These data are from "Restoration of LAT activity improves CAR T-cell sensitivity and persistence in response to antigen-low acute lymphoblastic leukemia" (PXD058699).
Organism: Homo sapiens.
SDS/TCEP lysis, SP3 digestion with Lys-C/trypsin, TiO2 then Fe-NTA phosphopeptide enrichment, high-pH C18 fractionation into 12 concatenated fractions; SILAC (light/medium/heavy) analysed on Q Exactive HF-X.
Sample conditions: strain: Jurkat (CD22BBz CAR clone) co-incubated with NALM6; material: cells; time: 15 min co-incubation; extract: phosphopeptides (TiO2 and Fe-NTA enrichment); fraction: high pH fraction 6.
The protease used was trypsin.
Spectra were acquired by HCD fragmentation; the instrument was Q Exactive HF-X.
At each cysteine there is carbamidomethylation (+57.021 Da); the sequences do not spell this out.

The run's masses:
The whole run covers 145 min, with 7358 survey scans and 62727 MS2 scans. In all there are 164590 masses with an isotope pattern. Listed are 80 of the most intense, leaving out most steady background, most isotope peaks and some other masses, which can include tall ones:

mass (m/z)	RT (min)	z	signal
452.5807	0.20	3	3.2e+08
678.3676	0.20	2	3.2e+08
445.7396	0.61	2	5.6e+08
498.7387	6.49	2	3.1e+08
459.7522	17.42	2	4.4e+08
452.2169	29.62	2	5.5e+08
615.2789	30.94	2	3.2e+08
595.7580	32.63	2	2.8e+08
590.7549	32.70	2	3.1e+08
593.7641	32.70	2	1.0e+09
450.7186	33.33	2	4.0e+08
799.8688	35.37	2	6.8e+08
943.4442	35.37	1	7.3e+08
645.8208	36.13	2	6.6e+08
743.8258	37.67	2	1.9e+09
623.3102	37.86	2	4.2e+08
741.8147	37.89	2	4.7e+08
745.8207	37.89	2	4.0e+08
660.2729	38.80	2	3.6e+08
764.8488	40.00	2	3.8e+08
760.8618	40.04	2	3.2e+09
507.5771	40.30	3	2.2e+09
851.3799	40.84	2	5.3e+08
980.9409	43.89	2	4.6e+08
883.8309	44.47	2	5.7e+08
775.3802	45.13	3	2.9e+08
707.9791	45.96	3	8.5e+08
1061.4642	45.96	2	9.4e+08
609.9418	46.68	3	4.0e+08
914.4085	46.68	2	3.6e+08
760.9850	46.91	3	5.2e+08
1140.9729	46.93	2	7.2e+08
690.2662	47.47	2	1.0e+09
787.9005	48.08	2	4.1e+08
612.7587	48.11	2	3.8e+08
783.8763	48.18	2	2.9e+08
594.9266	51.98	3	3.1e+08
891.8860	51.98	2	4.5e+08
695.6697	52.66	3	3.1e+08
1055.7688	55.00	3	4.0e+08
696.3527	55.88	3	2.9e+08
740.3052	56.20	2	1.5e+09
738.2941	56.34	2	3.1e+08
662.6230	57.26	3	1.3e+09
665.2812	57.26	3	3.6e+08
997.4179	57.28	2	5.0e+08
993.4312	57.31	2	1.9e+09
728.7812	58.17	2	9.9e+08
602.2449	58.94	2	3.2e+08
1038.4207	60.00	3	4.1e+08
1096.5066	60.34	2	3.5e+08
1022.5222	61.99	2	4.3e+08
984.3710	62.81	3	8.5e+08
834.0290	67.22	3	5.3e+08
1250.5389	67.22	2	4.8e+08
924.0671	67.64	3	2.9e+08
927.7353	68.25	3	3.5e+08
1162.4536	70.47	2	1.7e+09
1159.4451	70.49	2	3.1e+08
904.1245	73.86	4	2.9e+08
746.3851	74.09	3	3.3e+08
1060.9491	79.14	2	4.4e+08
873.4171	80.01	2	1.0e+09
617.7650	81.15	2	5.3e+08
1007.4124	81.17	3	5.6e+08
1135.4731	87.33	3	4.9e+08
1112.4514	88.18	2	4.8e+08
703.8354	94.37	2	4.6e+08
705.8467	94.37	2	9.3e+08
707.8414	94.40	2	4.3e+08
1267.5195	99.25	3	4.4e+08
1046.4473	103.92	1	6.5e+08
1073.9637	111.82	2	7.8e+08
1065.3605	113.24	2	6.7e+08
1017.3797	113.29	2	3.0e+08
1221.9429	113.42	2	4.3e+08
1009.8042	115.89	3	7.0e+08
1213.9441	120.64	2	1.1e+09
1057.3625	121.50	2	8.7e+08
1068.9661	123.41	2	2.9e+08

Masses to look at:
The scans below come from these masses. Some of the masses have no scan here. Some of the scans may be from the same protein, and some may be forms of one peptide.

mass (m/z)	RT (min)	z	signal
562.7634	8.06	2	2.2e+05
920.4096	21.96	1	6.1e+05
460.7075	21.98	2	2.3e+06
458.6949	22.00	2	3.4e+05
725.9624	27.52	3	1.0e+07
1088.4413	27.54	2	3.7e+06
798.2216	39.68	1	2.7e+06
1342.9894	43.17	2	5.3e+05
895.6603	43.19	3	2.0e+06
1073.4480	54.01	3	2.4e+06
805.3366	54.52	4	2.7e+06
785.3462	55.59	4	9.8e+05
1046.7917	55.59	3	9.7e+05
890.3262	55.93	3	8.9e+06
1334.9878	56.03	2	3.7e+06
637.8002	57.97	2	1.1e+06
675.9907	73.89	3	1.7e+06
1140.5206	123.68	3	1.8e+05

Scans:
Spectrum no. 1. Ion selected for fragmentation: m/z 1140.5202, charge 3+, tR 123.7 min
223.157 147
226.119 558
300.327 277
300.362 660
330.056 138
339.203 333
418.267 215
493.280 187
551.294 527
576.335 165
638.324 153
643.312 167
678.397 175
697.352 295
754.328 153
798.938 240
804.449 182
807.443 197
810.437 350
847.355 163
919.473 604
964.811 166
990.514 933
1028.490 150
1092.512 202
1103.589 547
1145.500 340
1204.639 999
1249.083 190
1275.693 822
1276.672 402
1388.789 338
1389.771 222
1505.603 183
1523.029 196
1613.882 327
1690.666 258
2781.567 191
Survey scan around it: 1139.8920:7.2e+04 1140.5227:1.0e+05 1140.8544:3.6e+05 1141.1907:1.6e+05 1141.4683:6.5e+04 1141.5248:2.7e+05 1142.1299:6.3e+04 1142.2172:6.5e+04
Fragment assignments: 223.157 a2, 226.119 internal PQ, 339.203 internal PQL, 418.267 y4, 551.294 b5, 576.335 y6, 638.324 b6, 798.938 y16-NH3(2+), 804.449 y8, 807.443 y16(2+), 919.473 y9, 990.514 y10, 1103.589 y11, 1145.500 b11-H2O, 1204.639 y12, 1249.083 y24-NH3(2+), 1275.693 y13, 1613.882 y16
Putative IDs:
  HLSNVSS(+79.97)TGSIDM(+15.99)VDS(+79.97)PQLATLADEVSASLAK (unlikely)
  HLSNVSS(+79.97)TGS(+79.97)IDM(+15.99)VDSPQLATLADEVSASLAK (unlikely)
  HLSNVSST(+79.97)GSIDM(+15.99)VDS(+79.97)PQLATLADEVSASLAK (unlikely)
  HLSNVSSTGS(+79.97)IDM(+15.99)VDS(+79.97)PQLATLADEVSASLAK (unlikely)
The doubt is over which residue is modified.
From: Microtubule-associated protein tau (MAPT, P10636), if the peptide is right

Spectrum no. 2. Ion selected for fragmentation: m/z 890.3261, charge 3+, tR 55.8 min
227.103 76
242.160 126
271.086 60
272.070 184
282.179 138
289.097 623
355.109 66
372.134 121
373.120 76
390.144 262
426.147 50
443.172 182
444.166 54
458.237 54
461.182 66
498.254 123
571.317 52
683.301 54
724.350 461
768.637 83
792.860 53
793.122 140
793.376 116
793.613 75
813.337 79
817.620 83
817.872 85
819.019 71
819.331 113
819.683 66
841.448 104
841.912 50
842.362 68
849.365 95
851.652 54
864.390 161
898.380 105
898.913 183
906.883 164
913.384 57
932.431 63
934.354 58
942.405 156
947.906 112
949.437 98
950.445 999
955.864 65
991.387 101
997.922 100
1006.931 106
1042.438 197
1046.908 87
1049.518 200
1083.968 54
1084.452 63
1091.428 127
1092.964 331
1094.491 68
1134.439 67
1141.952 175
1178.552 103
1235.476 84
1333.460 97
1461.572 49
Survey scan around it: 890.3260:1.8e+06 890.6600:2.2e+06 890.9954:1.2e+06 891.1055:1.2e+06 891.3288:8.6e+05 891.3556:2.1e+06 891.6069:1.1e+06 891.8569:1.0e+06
Fragment assignments: 227.103 internal PE, 271.086 b2-H2O, 272.070 b2-NH3, 282.179 y2, 289.097 b2, 372.134 b3-H2O, 373.120 b3-NH3, 390.144 b3, 443.172 b4-H2O, 461.182 b4, 498.254 y4, 724.350 y6, 932.431 y8-H2O, 950.445 y8, 955.864 y16-H3PO4(2+), 991.387 y17-H3PO4(2+), 1049.518 y9, 1091.428 y19-H3PO4(2+), 1141.952 y20-H3PO4(2+), 1178.552 y10
Putative IDs:
  CQTAEADS(+79.97)ES(+79.97)DHEVPEPESEMK(+4.03) (confident)
From: Condensin complex subunit 3 (NCAPG, Q9BPX3)

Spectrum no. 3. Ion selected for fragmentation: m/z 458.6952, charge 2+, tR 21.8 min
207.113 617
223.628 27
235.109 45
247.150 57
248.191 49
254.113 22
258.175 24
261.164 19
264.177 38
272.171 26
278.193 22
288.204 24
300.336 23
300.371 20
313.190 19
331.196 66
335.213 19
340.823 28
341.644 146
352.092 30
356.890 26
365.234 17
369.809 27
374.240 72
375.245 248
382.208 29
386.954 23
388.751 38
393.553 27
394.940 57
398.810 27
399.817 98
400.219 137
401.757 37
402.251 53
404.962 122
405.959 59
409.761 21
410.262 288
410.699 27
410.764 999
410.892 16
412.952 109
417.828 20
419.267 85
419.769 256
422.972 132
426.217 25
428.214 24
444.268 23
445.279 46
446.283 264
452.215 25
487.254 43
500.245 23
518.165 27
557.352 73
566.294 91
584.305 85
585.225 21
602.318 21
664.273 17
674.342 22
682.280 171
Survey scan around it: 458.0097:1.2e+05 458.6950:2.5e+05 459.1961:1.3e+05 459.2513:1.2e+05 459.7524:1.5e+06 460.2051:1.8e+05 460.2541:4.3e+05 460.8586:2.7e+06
Fragment assignments: 207.113 a2, 235.109 b2, 313.190 y3-H2O, 331.196 y3, 341.644 y6(2+), 352.092 internal PSS(+79.97), 400.219 y4-H3PO4, 487.254 y5-H3PO4, 584.305 y6-H3PO4, 585.225 y5, 664.273 y6-H2O, 682.280 y6
Putative IDs:
  SFPSS(+79.97)PSK (likely)
  SFPS(+79.97)SPSK (unlikely)
The doubt is over which residue is modified.
From: Histone-lysine N-methyltransferase EHMT2 (EHMT2, Q96KQ7)

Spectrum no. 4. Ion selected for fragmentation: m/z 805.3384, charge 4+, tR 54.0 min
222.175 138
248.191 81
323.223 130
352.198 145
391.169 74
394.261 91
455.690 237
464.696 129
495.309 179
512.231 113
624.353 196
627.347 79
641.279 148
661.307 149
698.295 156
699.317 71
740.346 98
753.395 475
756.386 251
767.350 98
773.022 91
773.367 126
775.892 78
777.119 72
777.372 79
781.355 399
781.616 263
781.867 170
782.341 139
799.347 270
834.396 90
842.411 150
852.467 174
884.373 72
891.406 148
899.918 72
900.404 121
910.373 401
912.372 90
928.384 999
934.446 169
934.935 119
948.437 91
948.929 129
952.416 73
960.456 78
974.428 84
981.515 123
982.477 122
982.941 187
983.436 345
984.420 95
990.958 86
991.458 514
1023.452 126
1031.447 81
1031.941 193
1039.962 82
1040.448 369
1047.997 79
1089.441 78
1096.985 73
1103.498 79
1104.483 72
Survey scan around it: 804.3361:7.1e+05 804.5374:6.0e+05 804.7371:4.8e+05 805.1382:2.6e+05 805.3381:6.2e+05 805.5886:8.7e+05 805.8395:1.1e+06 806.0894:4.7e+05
Fragment assignments: 222.175 y2, 323.223 y3, 352.198 b3, 391.169 b7-H2O(2+), 394.261 y4, 455.690 b8-H2O(2+), 464.696 b8(2+), 495.309 y5, 512.231 b4, 624.353 y6, 641.279 b5, 698.295 b6, 753.395 y7, 799.347 b7, 842.411 y15-H3PO4(2+), 852.467 y8, 891.406 y15(2+), 899.918 y16-H3PO4(2+), 910.373 b8-H2O, 928.384 b8, 948.929 y16(2+), 981.515 y9, 983.436 y17-H3PO4(2+), 1023.452 b9-H2O, 1040.448 y18-H3PO4(2+), 1089.441 y18(2+), 1096.985 y19-H3PO4(2+)
Putative IDs:
  TLHCEGTEINS(+79.97)DDEQES(+79.97)K(+4.03)EVEETATAK(+4.03) (confident)
From: Condensin complex subunit 3 (NCAPG, Q9BPX3)

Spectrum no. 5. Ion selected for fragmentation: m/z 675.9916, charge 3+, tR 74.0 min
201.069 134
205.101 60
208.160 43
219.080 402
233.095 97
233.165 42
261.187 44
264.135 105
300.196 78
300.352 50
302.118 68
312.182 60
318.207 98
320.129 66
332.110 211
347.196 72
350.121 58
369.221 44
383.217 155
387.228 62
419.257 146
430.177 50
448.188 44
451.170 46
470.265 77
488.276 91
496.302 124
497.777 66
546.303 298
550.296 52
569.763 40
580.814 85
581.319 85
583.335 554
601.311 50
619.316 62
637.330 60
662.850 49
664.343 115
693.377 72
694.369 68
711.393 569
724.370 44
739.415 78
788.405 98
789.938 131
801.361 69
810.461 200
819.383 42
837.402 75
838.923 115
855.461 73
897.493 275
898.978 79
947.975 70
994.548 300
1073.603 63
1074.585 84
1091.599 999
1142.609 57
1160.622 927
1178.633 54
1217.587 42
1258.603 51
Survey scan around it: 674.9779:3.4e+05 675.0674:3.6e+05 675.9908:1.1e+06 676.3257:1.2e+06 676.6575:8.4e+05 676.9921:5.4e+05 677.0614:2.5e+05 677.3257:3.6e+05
Fragment assignments: 201.069 b2-H2O, 205.101 internal MT-CO, 219.080 b2, 233.095 internal MT, 261.187 internal AGK(+4.03), 302.118 internal SMT-H2O, 312.182 y2, 318.207 internal GAGK(+4.03), 320.129 internal SMT, 332.110 b3-H2O, 347.196 y6-H2O(2+), 350.121 b3, 383.217 y3, 451.170 b4, 496.302 y4, 497.777 y9(2+), 546.303 y10(2+), 580.814 y11-H3PO4(2+), 581.319 y11-H3PO4(2+) iso1, 583.335 y5, 693.377 y6-H2O, 694.369 y6-NH3, 711.393 y6, 724.370 y13(2+), 739.415 y15-H3PO4(2+), 788.405 y15(2+), 789.938 y16-H3PO4(2+), 810.461 y7, 838.923 y16(2+), 855.461 y17-H3PO4(2+), 897.493 y8, 898.978 y18-H3PO4(2+), 994.548 y9, 1091.599 y10, 1160.622 y11-H3PO4, 1217.587 b13-H3PO4, 1258.603 y11
Putative IDs:
  MSMTGAGK(+4.03)S(+79.97)PPSVQSLAMR(+6.02) (confident)
From: Histone-lysine N-methyltransferase EHMT2 (EHMT2, Q96KQ7)

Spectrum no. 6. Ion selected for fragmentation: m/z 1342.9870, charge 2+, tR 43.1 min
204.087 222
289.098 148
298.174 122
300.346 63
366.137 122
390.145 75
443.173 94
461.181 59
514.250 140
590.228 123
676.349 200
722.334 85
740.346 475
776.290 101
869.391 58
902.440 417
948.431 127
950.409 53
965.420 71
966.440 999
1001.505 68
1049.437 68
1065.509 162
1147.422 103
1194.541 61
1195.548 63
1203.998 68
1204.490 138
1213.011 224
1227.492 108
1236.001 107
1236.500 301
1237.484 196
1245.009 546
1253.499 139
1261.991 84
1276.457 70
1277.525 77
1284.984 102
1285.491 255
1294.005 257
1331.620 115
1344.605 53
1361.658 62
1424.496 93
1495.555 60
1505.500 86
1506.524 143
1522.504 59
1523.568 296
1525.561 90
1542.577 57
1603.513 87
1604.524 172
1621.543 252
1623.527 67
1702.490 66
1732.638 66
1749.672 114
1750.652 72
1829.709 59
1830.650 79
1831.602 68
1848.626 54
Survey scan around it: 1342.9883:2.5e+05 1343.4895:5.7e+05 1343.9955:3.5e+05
Against scan 2, this peptide measures about 16.00 Da heavier. Recurring here: that scan's b2, b3 and b4. Moved by the same mass: that scan's y2 to 298.174, y4 to 514.250, y6 to 740.346, y8 to 966.440, y9 to 1065.509.
Fragment assignments: 289.098 b2, 298.174 y2, 390.145 b3, 443.173 b4-H2O, 461.181 b4, 514.250 y4, 590.228 b5, 676.349 y6-CH4SO, 722.334 y6-H2O, 740.346 y6, 776.290 b7, 869.391 y7, 902.440 y8-CH4SO, 948.431 y8-H2O, 966.440 y8, 1001.505 y9-CH4SO, 1065.509 y9, 1194.541 y10, 1195.548 y10 iso1, 1294.005 precursor-H3PO4(2+), 1331.620 y11, 1621.543 b14-H3PO4, 1702.490 b14-NH3
Putative IDs:
  CQTAEADS(+79.97)ES(+79.97)DHEVPEPESEM(+15.99)K(+4.03) (confident)
From: Condensin complex subunit 3 (NCAPG, Q9BPX3)

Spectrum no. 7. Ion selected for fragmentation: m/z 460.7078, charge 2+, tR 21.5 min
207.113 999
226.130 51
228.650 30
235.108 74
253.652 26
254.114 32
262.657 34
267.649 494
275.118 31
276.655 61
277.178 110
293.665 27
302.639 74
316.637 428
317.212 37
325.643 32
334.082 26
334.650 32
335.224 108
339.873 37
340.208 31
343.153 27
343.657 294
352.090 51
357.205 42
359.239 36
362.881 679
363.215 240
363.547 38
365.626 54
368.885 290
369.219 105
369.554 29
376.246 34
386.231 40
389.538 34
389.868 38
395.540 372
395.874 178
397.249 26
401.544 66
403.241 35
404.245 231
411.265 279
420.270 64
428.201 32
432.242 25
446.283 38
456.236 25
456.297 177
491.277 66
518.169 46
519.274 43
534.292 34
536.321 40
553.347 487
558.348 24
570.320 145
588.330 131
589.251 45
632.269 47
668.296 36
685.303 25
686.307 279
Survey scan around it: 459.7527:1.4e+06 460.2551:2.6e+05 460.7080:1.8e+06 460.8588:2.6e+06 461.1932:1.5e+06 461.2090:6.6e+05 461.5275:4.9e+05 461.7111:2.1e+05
Fragment assignments: 207.113 a2, 235.108 b2, 317.212 y3-H2O, 334.082 internal PSS(+79.97)-H2O, 334.650 y6-H2O(2+), 335.224 y3, 343.657 y6(2+), 352.090 internal PSS(+79.97), 404.245 y4-H3PO4, 491.277 y5-H3PO4, 588.330 y6-H3PO4, 589.251 y5, 668.296 y6-H2O, 686.307 y6
Putative IDs:
  SFPSS(+79.97)PSK(+4.03) (unlikely)
From: Histone-lysine N-methyltransferase EHMT2 (EHMT2, Q96KQ7), if the peptide is right

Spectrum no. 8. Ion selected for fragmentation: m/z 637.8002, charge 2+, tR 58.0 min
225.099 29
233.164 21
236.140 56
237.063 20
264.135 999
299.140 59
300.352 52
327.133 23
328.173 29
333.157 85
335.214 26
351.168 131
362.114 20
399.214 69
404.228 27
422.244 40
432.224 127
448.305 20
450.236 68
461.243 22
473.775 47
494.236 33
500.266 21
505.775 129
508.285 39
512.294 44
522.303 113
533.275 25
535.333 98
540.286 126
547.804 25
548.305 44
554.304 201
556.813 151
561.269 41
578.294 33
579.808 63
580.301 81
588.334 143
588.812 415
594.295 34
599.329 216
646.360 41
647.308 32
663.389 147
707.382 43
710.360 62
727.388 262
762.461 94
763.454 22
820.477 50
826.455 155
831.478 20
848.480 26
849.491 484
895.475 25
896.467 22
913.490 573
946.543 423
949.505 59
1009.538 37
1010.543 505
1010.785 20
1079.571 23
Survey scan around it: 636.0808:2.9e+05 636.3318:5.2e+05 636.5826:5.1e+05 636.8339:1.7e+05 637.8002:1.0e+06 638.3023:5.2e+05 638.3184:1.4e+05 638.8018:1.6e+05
Fragment assignments: 237.063 a2, 264.135 b3-H3PO4, 328.173 y2, 335.214 y3-CH4SO, 351.168 b4-H3PO4, 362.114 b3, 399.214 y3, 450.236 b5-H3PO4, 473.775 y9-CH4SO(2+), 505.775 y9(2+), 512.294 y4, 522.303 y10-CH4SO(2+), 535.333 y5-CH4SO, 554.304 y10(2+), 578.294 b6-H3PO4, 588.812 precursor-H3PO4(2+), 599.329 y5, 663.389 y6-CH4SO, 710.360 y6-NH3, 727.388 y6, 762.461 y7-CH4SO, 826.455 y7, 849.491 y8-CH4SO, 895.475 y8-H2O, 896.467 y8-NH3, 913.490 y8, 946.543 y9-CH4SO, 1010.543 y9
Putative IDs:
  S(+79.97)PPSVQSLAM(+15.99)R(+6.02) (confident)
From: Histone-lysine N-methyltransferase EHMT2 (EHMT2, Q96KQ7)

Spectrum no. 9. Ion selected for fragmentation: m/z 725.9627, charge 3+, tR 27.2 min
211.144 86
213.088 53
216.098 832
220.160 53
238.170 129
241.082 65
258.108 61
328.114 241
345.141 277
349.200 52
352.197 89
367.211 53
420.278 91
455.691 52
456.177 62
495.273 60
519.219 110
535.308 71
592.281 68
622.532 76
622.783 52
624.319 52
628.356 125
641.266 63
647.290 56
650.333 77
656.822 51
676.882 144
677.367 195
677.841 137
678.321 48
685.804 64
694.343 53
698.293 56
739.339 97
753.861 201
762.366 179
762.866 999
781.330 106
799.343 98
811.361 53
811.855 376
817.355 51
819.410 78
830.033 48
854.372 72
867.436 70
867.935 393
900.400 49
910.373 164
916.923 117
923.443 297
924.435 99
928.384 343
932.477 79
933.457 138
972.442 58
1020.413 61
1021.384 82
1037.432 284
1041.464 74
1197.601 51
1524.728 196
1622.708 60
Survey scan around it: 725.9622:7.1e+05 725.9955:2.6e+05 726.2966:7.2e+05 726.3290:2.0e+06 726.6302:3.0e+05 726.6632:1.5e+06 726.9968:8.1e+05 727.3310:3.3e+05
Against scan 4, this peptide measures about 1042.46 Da lighter. Recurring here: that scan's b3, b5, b6, b7 and b8.
Fragment assignments: 220.160 y2-H2O, 238.170 y2, 345.141 internal QES, 349.200 y3-H2O, 352.197 b3, 367.211 y3, 455.691 b8-H2O(2+), 495.273 y4, 519.219 y9-H3PO4(2+), 624.319 y5, 641.266 b5, 698.293 b6, 739.339 y6, 781.330 b7-H2O, 799.343 b7, 854.372 y7, 910.373 b8-H2O, 928.384 b8, 1021.384 y8, 1037.432 y9-H3PO4, 1041.464 b9
Putative IDs:
  TLHCEGTEINS(+79.97)DDEQESK(+4.03) (confident)
From: Condensin complex subunit 3 (NCAPG, Q9BPX3)

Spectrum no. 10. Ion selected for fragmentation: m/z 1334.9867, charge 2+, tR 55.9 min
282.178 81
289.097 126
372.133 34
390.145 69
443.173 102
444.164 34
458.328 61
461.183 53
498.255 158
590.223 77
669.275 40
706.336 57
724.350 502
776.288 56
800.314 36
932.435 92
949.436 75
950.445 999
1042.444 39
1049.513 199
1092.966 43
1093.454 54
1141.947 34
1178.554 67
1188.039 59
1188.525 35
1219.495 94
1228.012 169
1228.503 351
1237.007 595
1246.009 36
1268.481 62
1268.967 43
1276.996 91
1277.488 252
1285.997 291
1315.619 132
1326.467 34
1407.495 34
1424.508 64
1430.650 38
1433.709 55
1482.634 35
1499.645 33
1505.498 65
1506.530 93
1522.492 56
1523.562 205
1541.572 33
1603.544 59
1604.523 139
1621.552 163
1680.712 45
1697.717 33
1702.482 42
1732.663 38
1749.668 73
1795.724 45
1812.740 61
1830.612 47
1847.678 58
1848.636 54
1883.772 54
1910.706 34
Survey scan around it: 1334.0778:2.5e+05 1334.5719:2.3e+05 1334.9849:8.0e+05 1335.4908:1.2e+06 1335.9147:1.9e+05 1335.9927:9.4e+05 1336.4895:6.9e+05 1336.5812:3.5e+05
Same neutral mass as scan 2, at another charge and at about the same time. Shared peaks include that scan's b3, b4, y2, y4, y6, y8, y9 and y10.
Fragment assignments: 282.178 y2, 289.097 b2, 372.133 b3-H2O, 390.145 b3, 443.173 b4-H2O, 461.183 b4, 498.255 y4, 590.223 b5, 669.275 internal PEPESE, 706.336 y6-H2O, 724.350 y6, 776.288 b7, 932.435 y8-H2O, 950.445 y8, 1049.513 y9, 1141.947 y20-H3PO4(2+), 1178.554 y10, 1285.997 precursor-H3PO4(2+), 1315.619 y11, 1326.467 precursor-NH3(2+), 1430.650 y12, 1522.492 b13-H3PO4, 1621.552 b14-H3PO4, 1795.724 y15-H3PO4
Putative IDs:
  CQTAEADS(+79.97)ES(+79.97)DHEVPEPESEMK(+4.03) (confident)
From: Condensin complex subunit 3 (NCAPG, Q9BPX3)

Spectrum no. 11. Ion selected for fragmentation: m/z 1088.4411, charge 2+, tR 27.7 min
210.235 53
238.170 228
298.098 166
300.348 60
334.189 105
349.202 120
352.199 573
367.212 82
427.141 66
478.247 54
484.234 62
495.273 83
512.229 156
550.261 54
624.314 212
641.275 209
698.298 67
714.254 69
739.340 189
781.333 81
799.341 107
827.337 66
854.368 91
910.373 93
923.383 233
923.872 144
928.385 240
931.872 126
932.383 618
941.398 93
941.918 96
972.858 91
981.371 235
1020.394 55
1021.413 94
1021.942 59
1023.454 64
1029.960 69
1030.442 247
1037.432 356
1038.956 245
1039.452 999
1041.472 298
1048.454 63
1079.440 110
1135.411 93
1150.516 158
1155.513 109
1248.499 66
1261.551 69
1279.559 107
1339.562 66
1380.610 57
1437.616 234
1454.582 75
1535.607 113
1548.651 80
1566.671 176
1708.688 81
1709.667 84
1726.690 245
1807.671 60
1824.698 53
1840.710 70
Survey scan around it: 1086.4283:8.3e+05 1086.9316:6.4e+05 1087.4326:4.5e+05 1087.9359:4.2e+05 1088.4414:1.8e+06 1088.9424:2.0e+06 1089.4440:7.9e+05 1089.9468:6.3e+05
The same neutral mass as scan 9, at another charge and at about the same time. The peaks in common include scan 9's b8, b9, y2, y3, y4, y5, y6 and y7.
Fragment assignments: 238.170 y2, 298.098 internal HC, 334.189 b3-H2O, 349.202 y3-H2O, 352.199 b3, 367.212 y3, 427.141 internal HCE, 478.247 y4-NH3, 484.234 a4, 495.273 y4, 512.229 b4, 624.314 y5, 641.275 b5, 698.298 b6, 739.340 y6, 781.333 b7-H2O, 799.341 b7, 854.368 y7, 910.373 b8-H2O, 923.383 y8-H3PO4, 928.385 b8, 932.383 y16-H3PO4(2+), 972.858 y16-NH3(2+), 981.371 y16(2+), 1023.454 b9-H2O, 1037.432 y9-H3PO4, 1039.452 precursor-H3PO4(2+), 1041.472 b9, 1079.440 precursor-H2O(2+), 1135.411 y9, 1150.516 y10-H3PO4, 1155.513 b10, 1248.499 y10, 1279.559 y11-H3PO4, 1339.562 b12-H3PO4, 1380.610 y12-H3PO4, 1454.582 b13-H3PO4, 1535.607 y13, 1566.671 y14-H3PO4, 1726.690 y15-H3PO4, 1807.671 y15-NH3, 1824.698 y15
Putative IDs:
  TLHCEGTEINS(+79.97)DDEQESK(+4.03) (confident)
From: Condensin complex subunit 3 (NCAPG, Q9BPX3)

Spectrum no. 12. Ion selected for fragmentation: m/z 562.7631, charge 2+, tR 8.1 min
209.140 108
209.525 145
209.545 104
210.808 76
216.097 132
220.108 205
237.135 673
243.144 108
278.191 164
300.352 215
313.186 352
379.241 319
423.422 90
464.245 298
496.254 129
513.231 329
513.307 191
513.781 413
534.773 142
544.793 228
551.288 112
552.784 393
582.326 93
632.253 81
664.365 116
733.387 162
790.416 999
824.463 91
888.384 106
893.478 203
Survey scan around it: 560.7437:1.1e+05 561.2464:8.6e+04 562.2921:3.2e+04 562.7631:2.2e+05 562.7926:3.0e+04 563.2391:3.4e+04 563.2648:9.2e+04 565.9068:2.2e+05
Fragment assignments: 209.140 a2, 237.135 b2, 278.191 y2, 379.241 y3, 464.245 y9-H3PO4(2+), 513.231 y9(2+), 513.781 precursor-H3PO4(2+), 551.288 y5, 664.365 y6, 733.387 y7-H3PO4, 790.416 y8-H3PO4, 888.384 y8
Putative IDs:
  VHGS(+79.97)LGDTPR(+6.02) (confident)
From: Histone-lysine N-methyltransferase EHMT2 (EHMT2, Q96KQ7)

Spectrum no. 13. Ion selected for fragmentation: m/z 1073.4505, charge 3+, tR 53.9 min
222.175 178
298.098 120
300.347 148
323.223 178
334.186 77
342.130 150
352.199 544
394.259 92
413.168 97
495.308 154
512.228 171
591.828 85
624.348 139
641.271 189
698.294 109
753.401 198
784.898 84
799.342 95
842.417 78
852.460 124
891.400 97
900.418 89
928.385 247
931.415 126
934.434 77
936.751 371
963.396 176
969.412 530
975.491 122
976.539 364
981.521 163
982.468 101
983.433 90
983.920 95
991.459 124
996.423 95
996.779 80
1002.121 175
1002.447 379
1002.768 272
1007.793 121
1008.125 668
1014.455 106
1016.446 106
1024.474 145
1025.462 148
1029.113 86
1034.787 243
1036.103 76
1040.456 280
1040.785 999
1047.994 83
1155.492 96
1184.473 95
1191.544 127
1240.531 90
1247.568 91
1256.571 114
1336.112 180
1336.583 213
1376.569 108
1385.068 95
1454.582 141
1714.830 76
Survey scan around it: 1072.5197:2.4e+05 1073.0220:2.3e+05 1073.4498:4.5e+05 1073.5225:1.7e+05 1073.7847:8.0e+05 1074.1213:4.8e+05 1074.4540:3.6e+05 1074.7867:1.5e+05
Same neutral mass as scan 4, in a different charge state and at about the same time. The peaks in common include scan 4's y2, y3, y4, y5, y6, y7, y8 and y15(2+).
Fragment assignments: 222.175 y2, 298.098 internal HC, 323.223 y3, 334.186 b3-H2O, 352.199 b3, 394.259 y4, 495.308 y5, 512.228 b4, 591.828 y11-H3PO4(2+), 624.348 y6, 641.271 b5, 698.294 b6, 753.401 y7, 784.898 y14-H3PO4(2+), 799.342 b7, 842.417 y15-H3PO4(2+), 852.460 y8, 891.400 y15(2+), 928.385 b8, 983.433 y17-H3PO4(2+), 1040.456 y18-H3PO4(2+), 1040.785 precursor-H3PO4(3+), 1454.582 b13-H3PO4
Putative IDs:
  TLHCEGTEINS(+79.97)DDEQES(+79.97)K(+4.03)EVEETATAK(+4.03) (confident)
From: Condensin complex subunit 3 (NCAPG, Q9BPX3)

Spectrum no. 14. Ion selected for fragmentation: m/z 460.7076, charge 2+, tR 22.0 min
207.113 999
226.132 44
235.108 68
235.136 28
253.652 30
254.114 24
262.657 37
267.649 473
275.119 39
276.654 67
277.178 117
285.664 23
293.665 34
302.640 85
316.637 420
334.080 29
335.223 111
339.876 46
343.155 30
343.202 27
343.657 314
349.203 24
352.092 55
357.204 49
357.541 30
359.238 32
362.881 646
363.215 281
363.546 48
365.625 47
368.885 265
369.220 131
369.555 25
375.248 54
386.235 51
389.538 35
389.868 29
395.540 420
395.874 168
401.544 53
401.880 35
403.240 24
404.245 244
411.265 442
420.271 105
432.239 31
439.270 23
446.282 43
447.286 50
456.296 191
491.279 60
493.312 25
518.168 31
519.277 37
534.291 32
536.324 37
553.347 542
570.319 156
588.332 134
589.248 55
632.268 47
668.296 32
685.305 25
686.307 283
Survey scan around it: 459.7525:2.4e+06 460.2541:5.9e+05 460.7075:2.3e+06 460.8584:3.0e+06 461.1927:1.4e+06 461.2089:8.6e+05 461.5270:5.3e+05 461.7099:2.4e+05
Fragment assignments: 207.113 a2, 235.108 b2, 334.080 internal PSS(+79.97)-H2O, 335.223 y3, 343.657 y6(2+), 352.092 internal PSS(+79.97), 404.245 y4-H3PO4, 491.279 y5-H3PO4, 588.332 y6-H3PO4, 589.248 y5, 668.296 y6-H2O, 686.307 y6
Putative IDs:
  SFPSS(+79.97)PSK(+4.03) (probable)
  SFPS(+79.97)SPSK(+4.03) (unlikely)
The doubt is over which residue is modified.
From: Histone-lysine N-methyltransferase EHMT2 (EHMT2, Q96KQ7)

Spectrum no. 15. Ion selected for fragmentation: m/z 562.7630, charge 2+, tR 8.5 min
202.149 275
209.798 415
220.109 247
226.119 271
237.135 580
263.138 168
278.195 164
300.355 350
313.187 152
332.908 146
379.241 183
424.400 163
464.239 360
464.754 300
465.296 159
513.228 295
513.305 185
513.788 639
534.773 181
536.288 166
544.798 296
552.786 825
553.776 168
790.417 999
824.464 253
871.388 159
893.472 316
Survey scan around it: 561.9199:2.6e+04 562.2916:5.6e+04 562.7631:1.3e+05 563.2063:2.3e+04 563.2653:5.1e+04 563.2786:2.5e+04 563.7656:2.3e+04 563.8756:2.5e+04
Same precursor as scan 12 and at about the same time. Recurring here: that scan's b2, y2, y3 and y9(2+).
Fragment assignments: 237.135 b2, 278.195 y2, 379.241 y3, 464.239 y9-H3PO4(2+), 513.228 y9(2+), 790.417 y8-H3PO4
Putative IDs:
  VHGS(+79.97)LGDTPR(+6.02) (likely)
From: Histone-lysine N-methyltransferase EHMT2 (EHMT2, Q96KQ7), if the peptide is right

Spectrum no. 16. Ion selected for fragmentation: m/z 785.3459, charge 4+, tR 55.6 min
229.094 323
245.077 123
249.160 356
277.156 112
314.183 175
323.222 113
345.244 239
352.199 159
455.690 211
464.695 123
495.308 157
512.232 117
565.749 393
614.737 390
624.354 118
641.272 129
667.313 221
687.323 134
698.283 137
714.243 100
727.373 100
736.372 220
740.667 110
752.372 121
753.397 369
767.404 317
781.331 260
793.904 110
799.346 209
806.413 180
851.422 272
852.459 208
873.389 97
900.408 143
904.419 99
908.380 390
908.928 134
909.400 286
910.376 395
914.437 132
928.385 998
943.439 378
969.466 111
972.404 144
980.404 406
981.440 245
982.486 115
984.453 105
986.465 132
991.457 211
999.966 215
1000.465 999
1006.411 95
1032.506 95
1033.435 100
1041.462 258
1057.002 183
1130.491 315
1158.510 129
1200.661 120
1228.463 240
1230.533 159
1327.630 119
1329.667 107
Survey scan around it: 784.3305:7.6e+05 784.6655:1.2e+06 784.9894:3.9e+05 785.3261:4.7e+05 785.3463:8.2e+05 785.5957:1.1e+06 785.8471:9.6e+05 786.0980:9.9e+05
Relative to scan 4, the neutral mass is about 79.97 Da lighter. Recurring here: that scan's b7, b8, b8(2+), y3, y5, y6, y7 and y8. Moved by the same mass, divided by the ion's charge: that scan's y15(2+) to 851.422, y16(2+) to 908.928.
Fragment assignments: 245.077 internal DE, 323.222 y3, 352.199 b3, 455.690 b8-H2O(2+), 464.695 b8(2+), 495.308 y5, 512.232 b4, 624.354 y6, 641.272 b5, 698.283 b6, 736.372 y7-NH3, 753.397 y7, 781.331 b7-H2O, 793.904 y14(2+), 799.346 b7, 851.422 y15(2+), 852.459 y8, 900.408 y16-NH3(2+), 908.928 y16(2+), 910.376 b8-H2O, 928.385 b8, 943.439 y17-H3PO4(2+), 1000.465 y18-H3PO4(2+), 1041.462 b9, 1057.002 y19-H3PO4(2+), 1200.661 y11
Putative IDs:
  TLHCEGTEINS(+79.97)DDEQESK(+4.03)EVEETATAK(+4.03) (confident)
From: Condensin complex subunit 3 (NCAPG, Q9BPX3)

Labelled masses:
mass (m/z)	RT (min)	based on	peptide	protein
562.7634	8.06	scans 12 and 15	VHGS(+79.97)LGDTPR(+6.02)	EHMT2
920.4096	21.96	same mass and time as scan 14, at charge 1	SFPSS(+79.97)PSK(+4.03) (site uncertain)	EHMT2
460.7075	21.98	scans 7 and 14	SFPSS(+79.97)PSK(+4.03) (site uncertain)	EHMT2
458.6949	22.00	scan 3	SFPSS(+79.97)PSK (site uncertain)	EHMT2
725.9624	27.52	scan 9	TLHCEGTEINS(+79.97)DDEQESK(+4.03)	NCAPG
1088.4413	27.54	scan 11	TLHCEGTEINS(+79.97)DDEQESK(+4.03)	NCAPG
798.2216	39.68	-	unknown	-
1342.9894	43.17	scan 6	CQTAEADS(+79.97)ES(+79.97)DHEVPEPESEM(+15.99)K(+4.03)	NCAPG
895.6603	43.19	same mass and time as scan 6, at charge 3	CQTAEADS(+79.97)ES(+79.97)DHEVPEPESEM(+15.99)K(+4.03)	NCAPG
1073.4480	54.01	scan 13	TLHCEGTEINS(+79.97)DDEQES(+79.97)K(+4.03)EVEETATAK(+4.03)	NCAPG
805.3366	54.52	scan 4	TLHCEGTEINS(+79.97)DDEQES(+79.97)K(+4.03)EVEETATAK(+4.03)	NCAPG
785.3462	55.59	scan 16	TLHCEGTEINS(+79.97)DDEQESK(+4.03)EVEETATAK(+4.03)	NCAPG
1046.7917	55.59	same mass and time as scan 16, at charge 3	TLHCEGTEINS(+79.97)DDEQESK(+4.03)EVEETATAK(+4.03)	NCAPG
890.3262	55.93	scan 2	CQTAEADS(+79.97)ES(+79.97)DHEVPEPESEMK(+4.03)	NCAPG
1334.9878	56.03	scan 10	CQTAEADS(+79.97)ES(+79.97)DHEVPEPESEMK(+4.03)	NCAPG
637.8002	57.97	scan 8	S(+79.97)PPSVQSLAM(+15.99)R(+6.02)	EHMT2
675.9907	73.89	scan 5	MSMTGAGK(+4.03)S(+79.97)PPSVQSLAMR(+6.02)	EHMT2
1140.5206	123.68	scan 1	HLSNVSS(+79.97)TGSIDM(+15.99)VDS(+79.97)PQLATLADEVSASLAK (only a guess)	MAPT, if the peptide is right

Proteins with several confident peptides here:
- Scans 2, 4, 6, 9, 10, 11, 13 and 16: 3 peptides of Condensin complex subunit 3 (NCAPG, Q9BPX3). These scans cover residues 664-690 and 966-987 of its 1015 residues.
- Scans 3, 5, 8, 12 and 14: 4 peptides of Histone-lysine N-methyltransferase EHMT2 (EHMT2, Q96KQ7). These scans cover residues 37-46, 115-122 and 132-150 of its 1210 residues. Scans 7 and 15 may belong here too.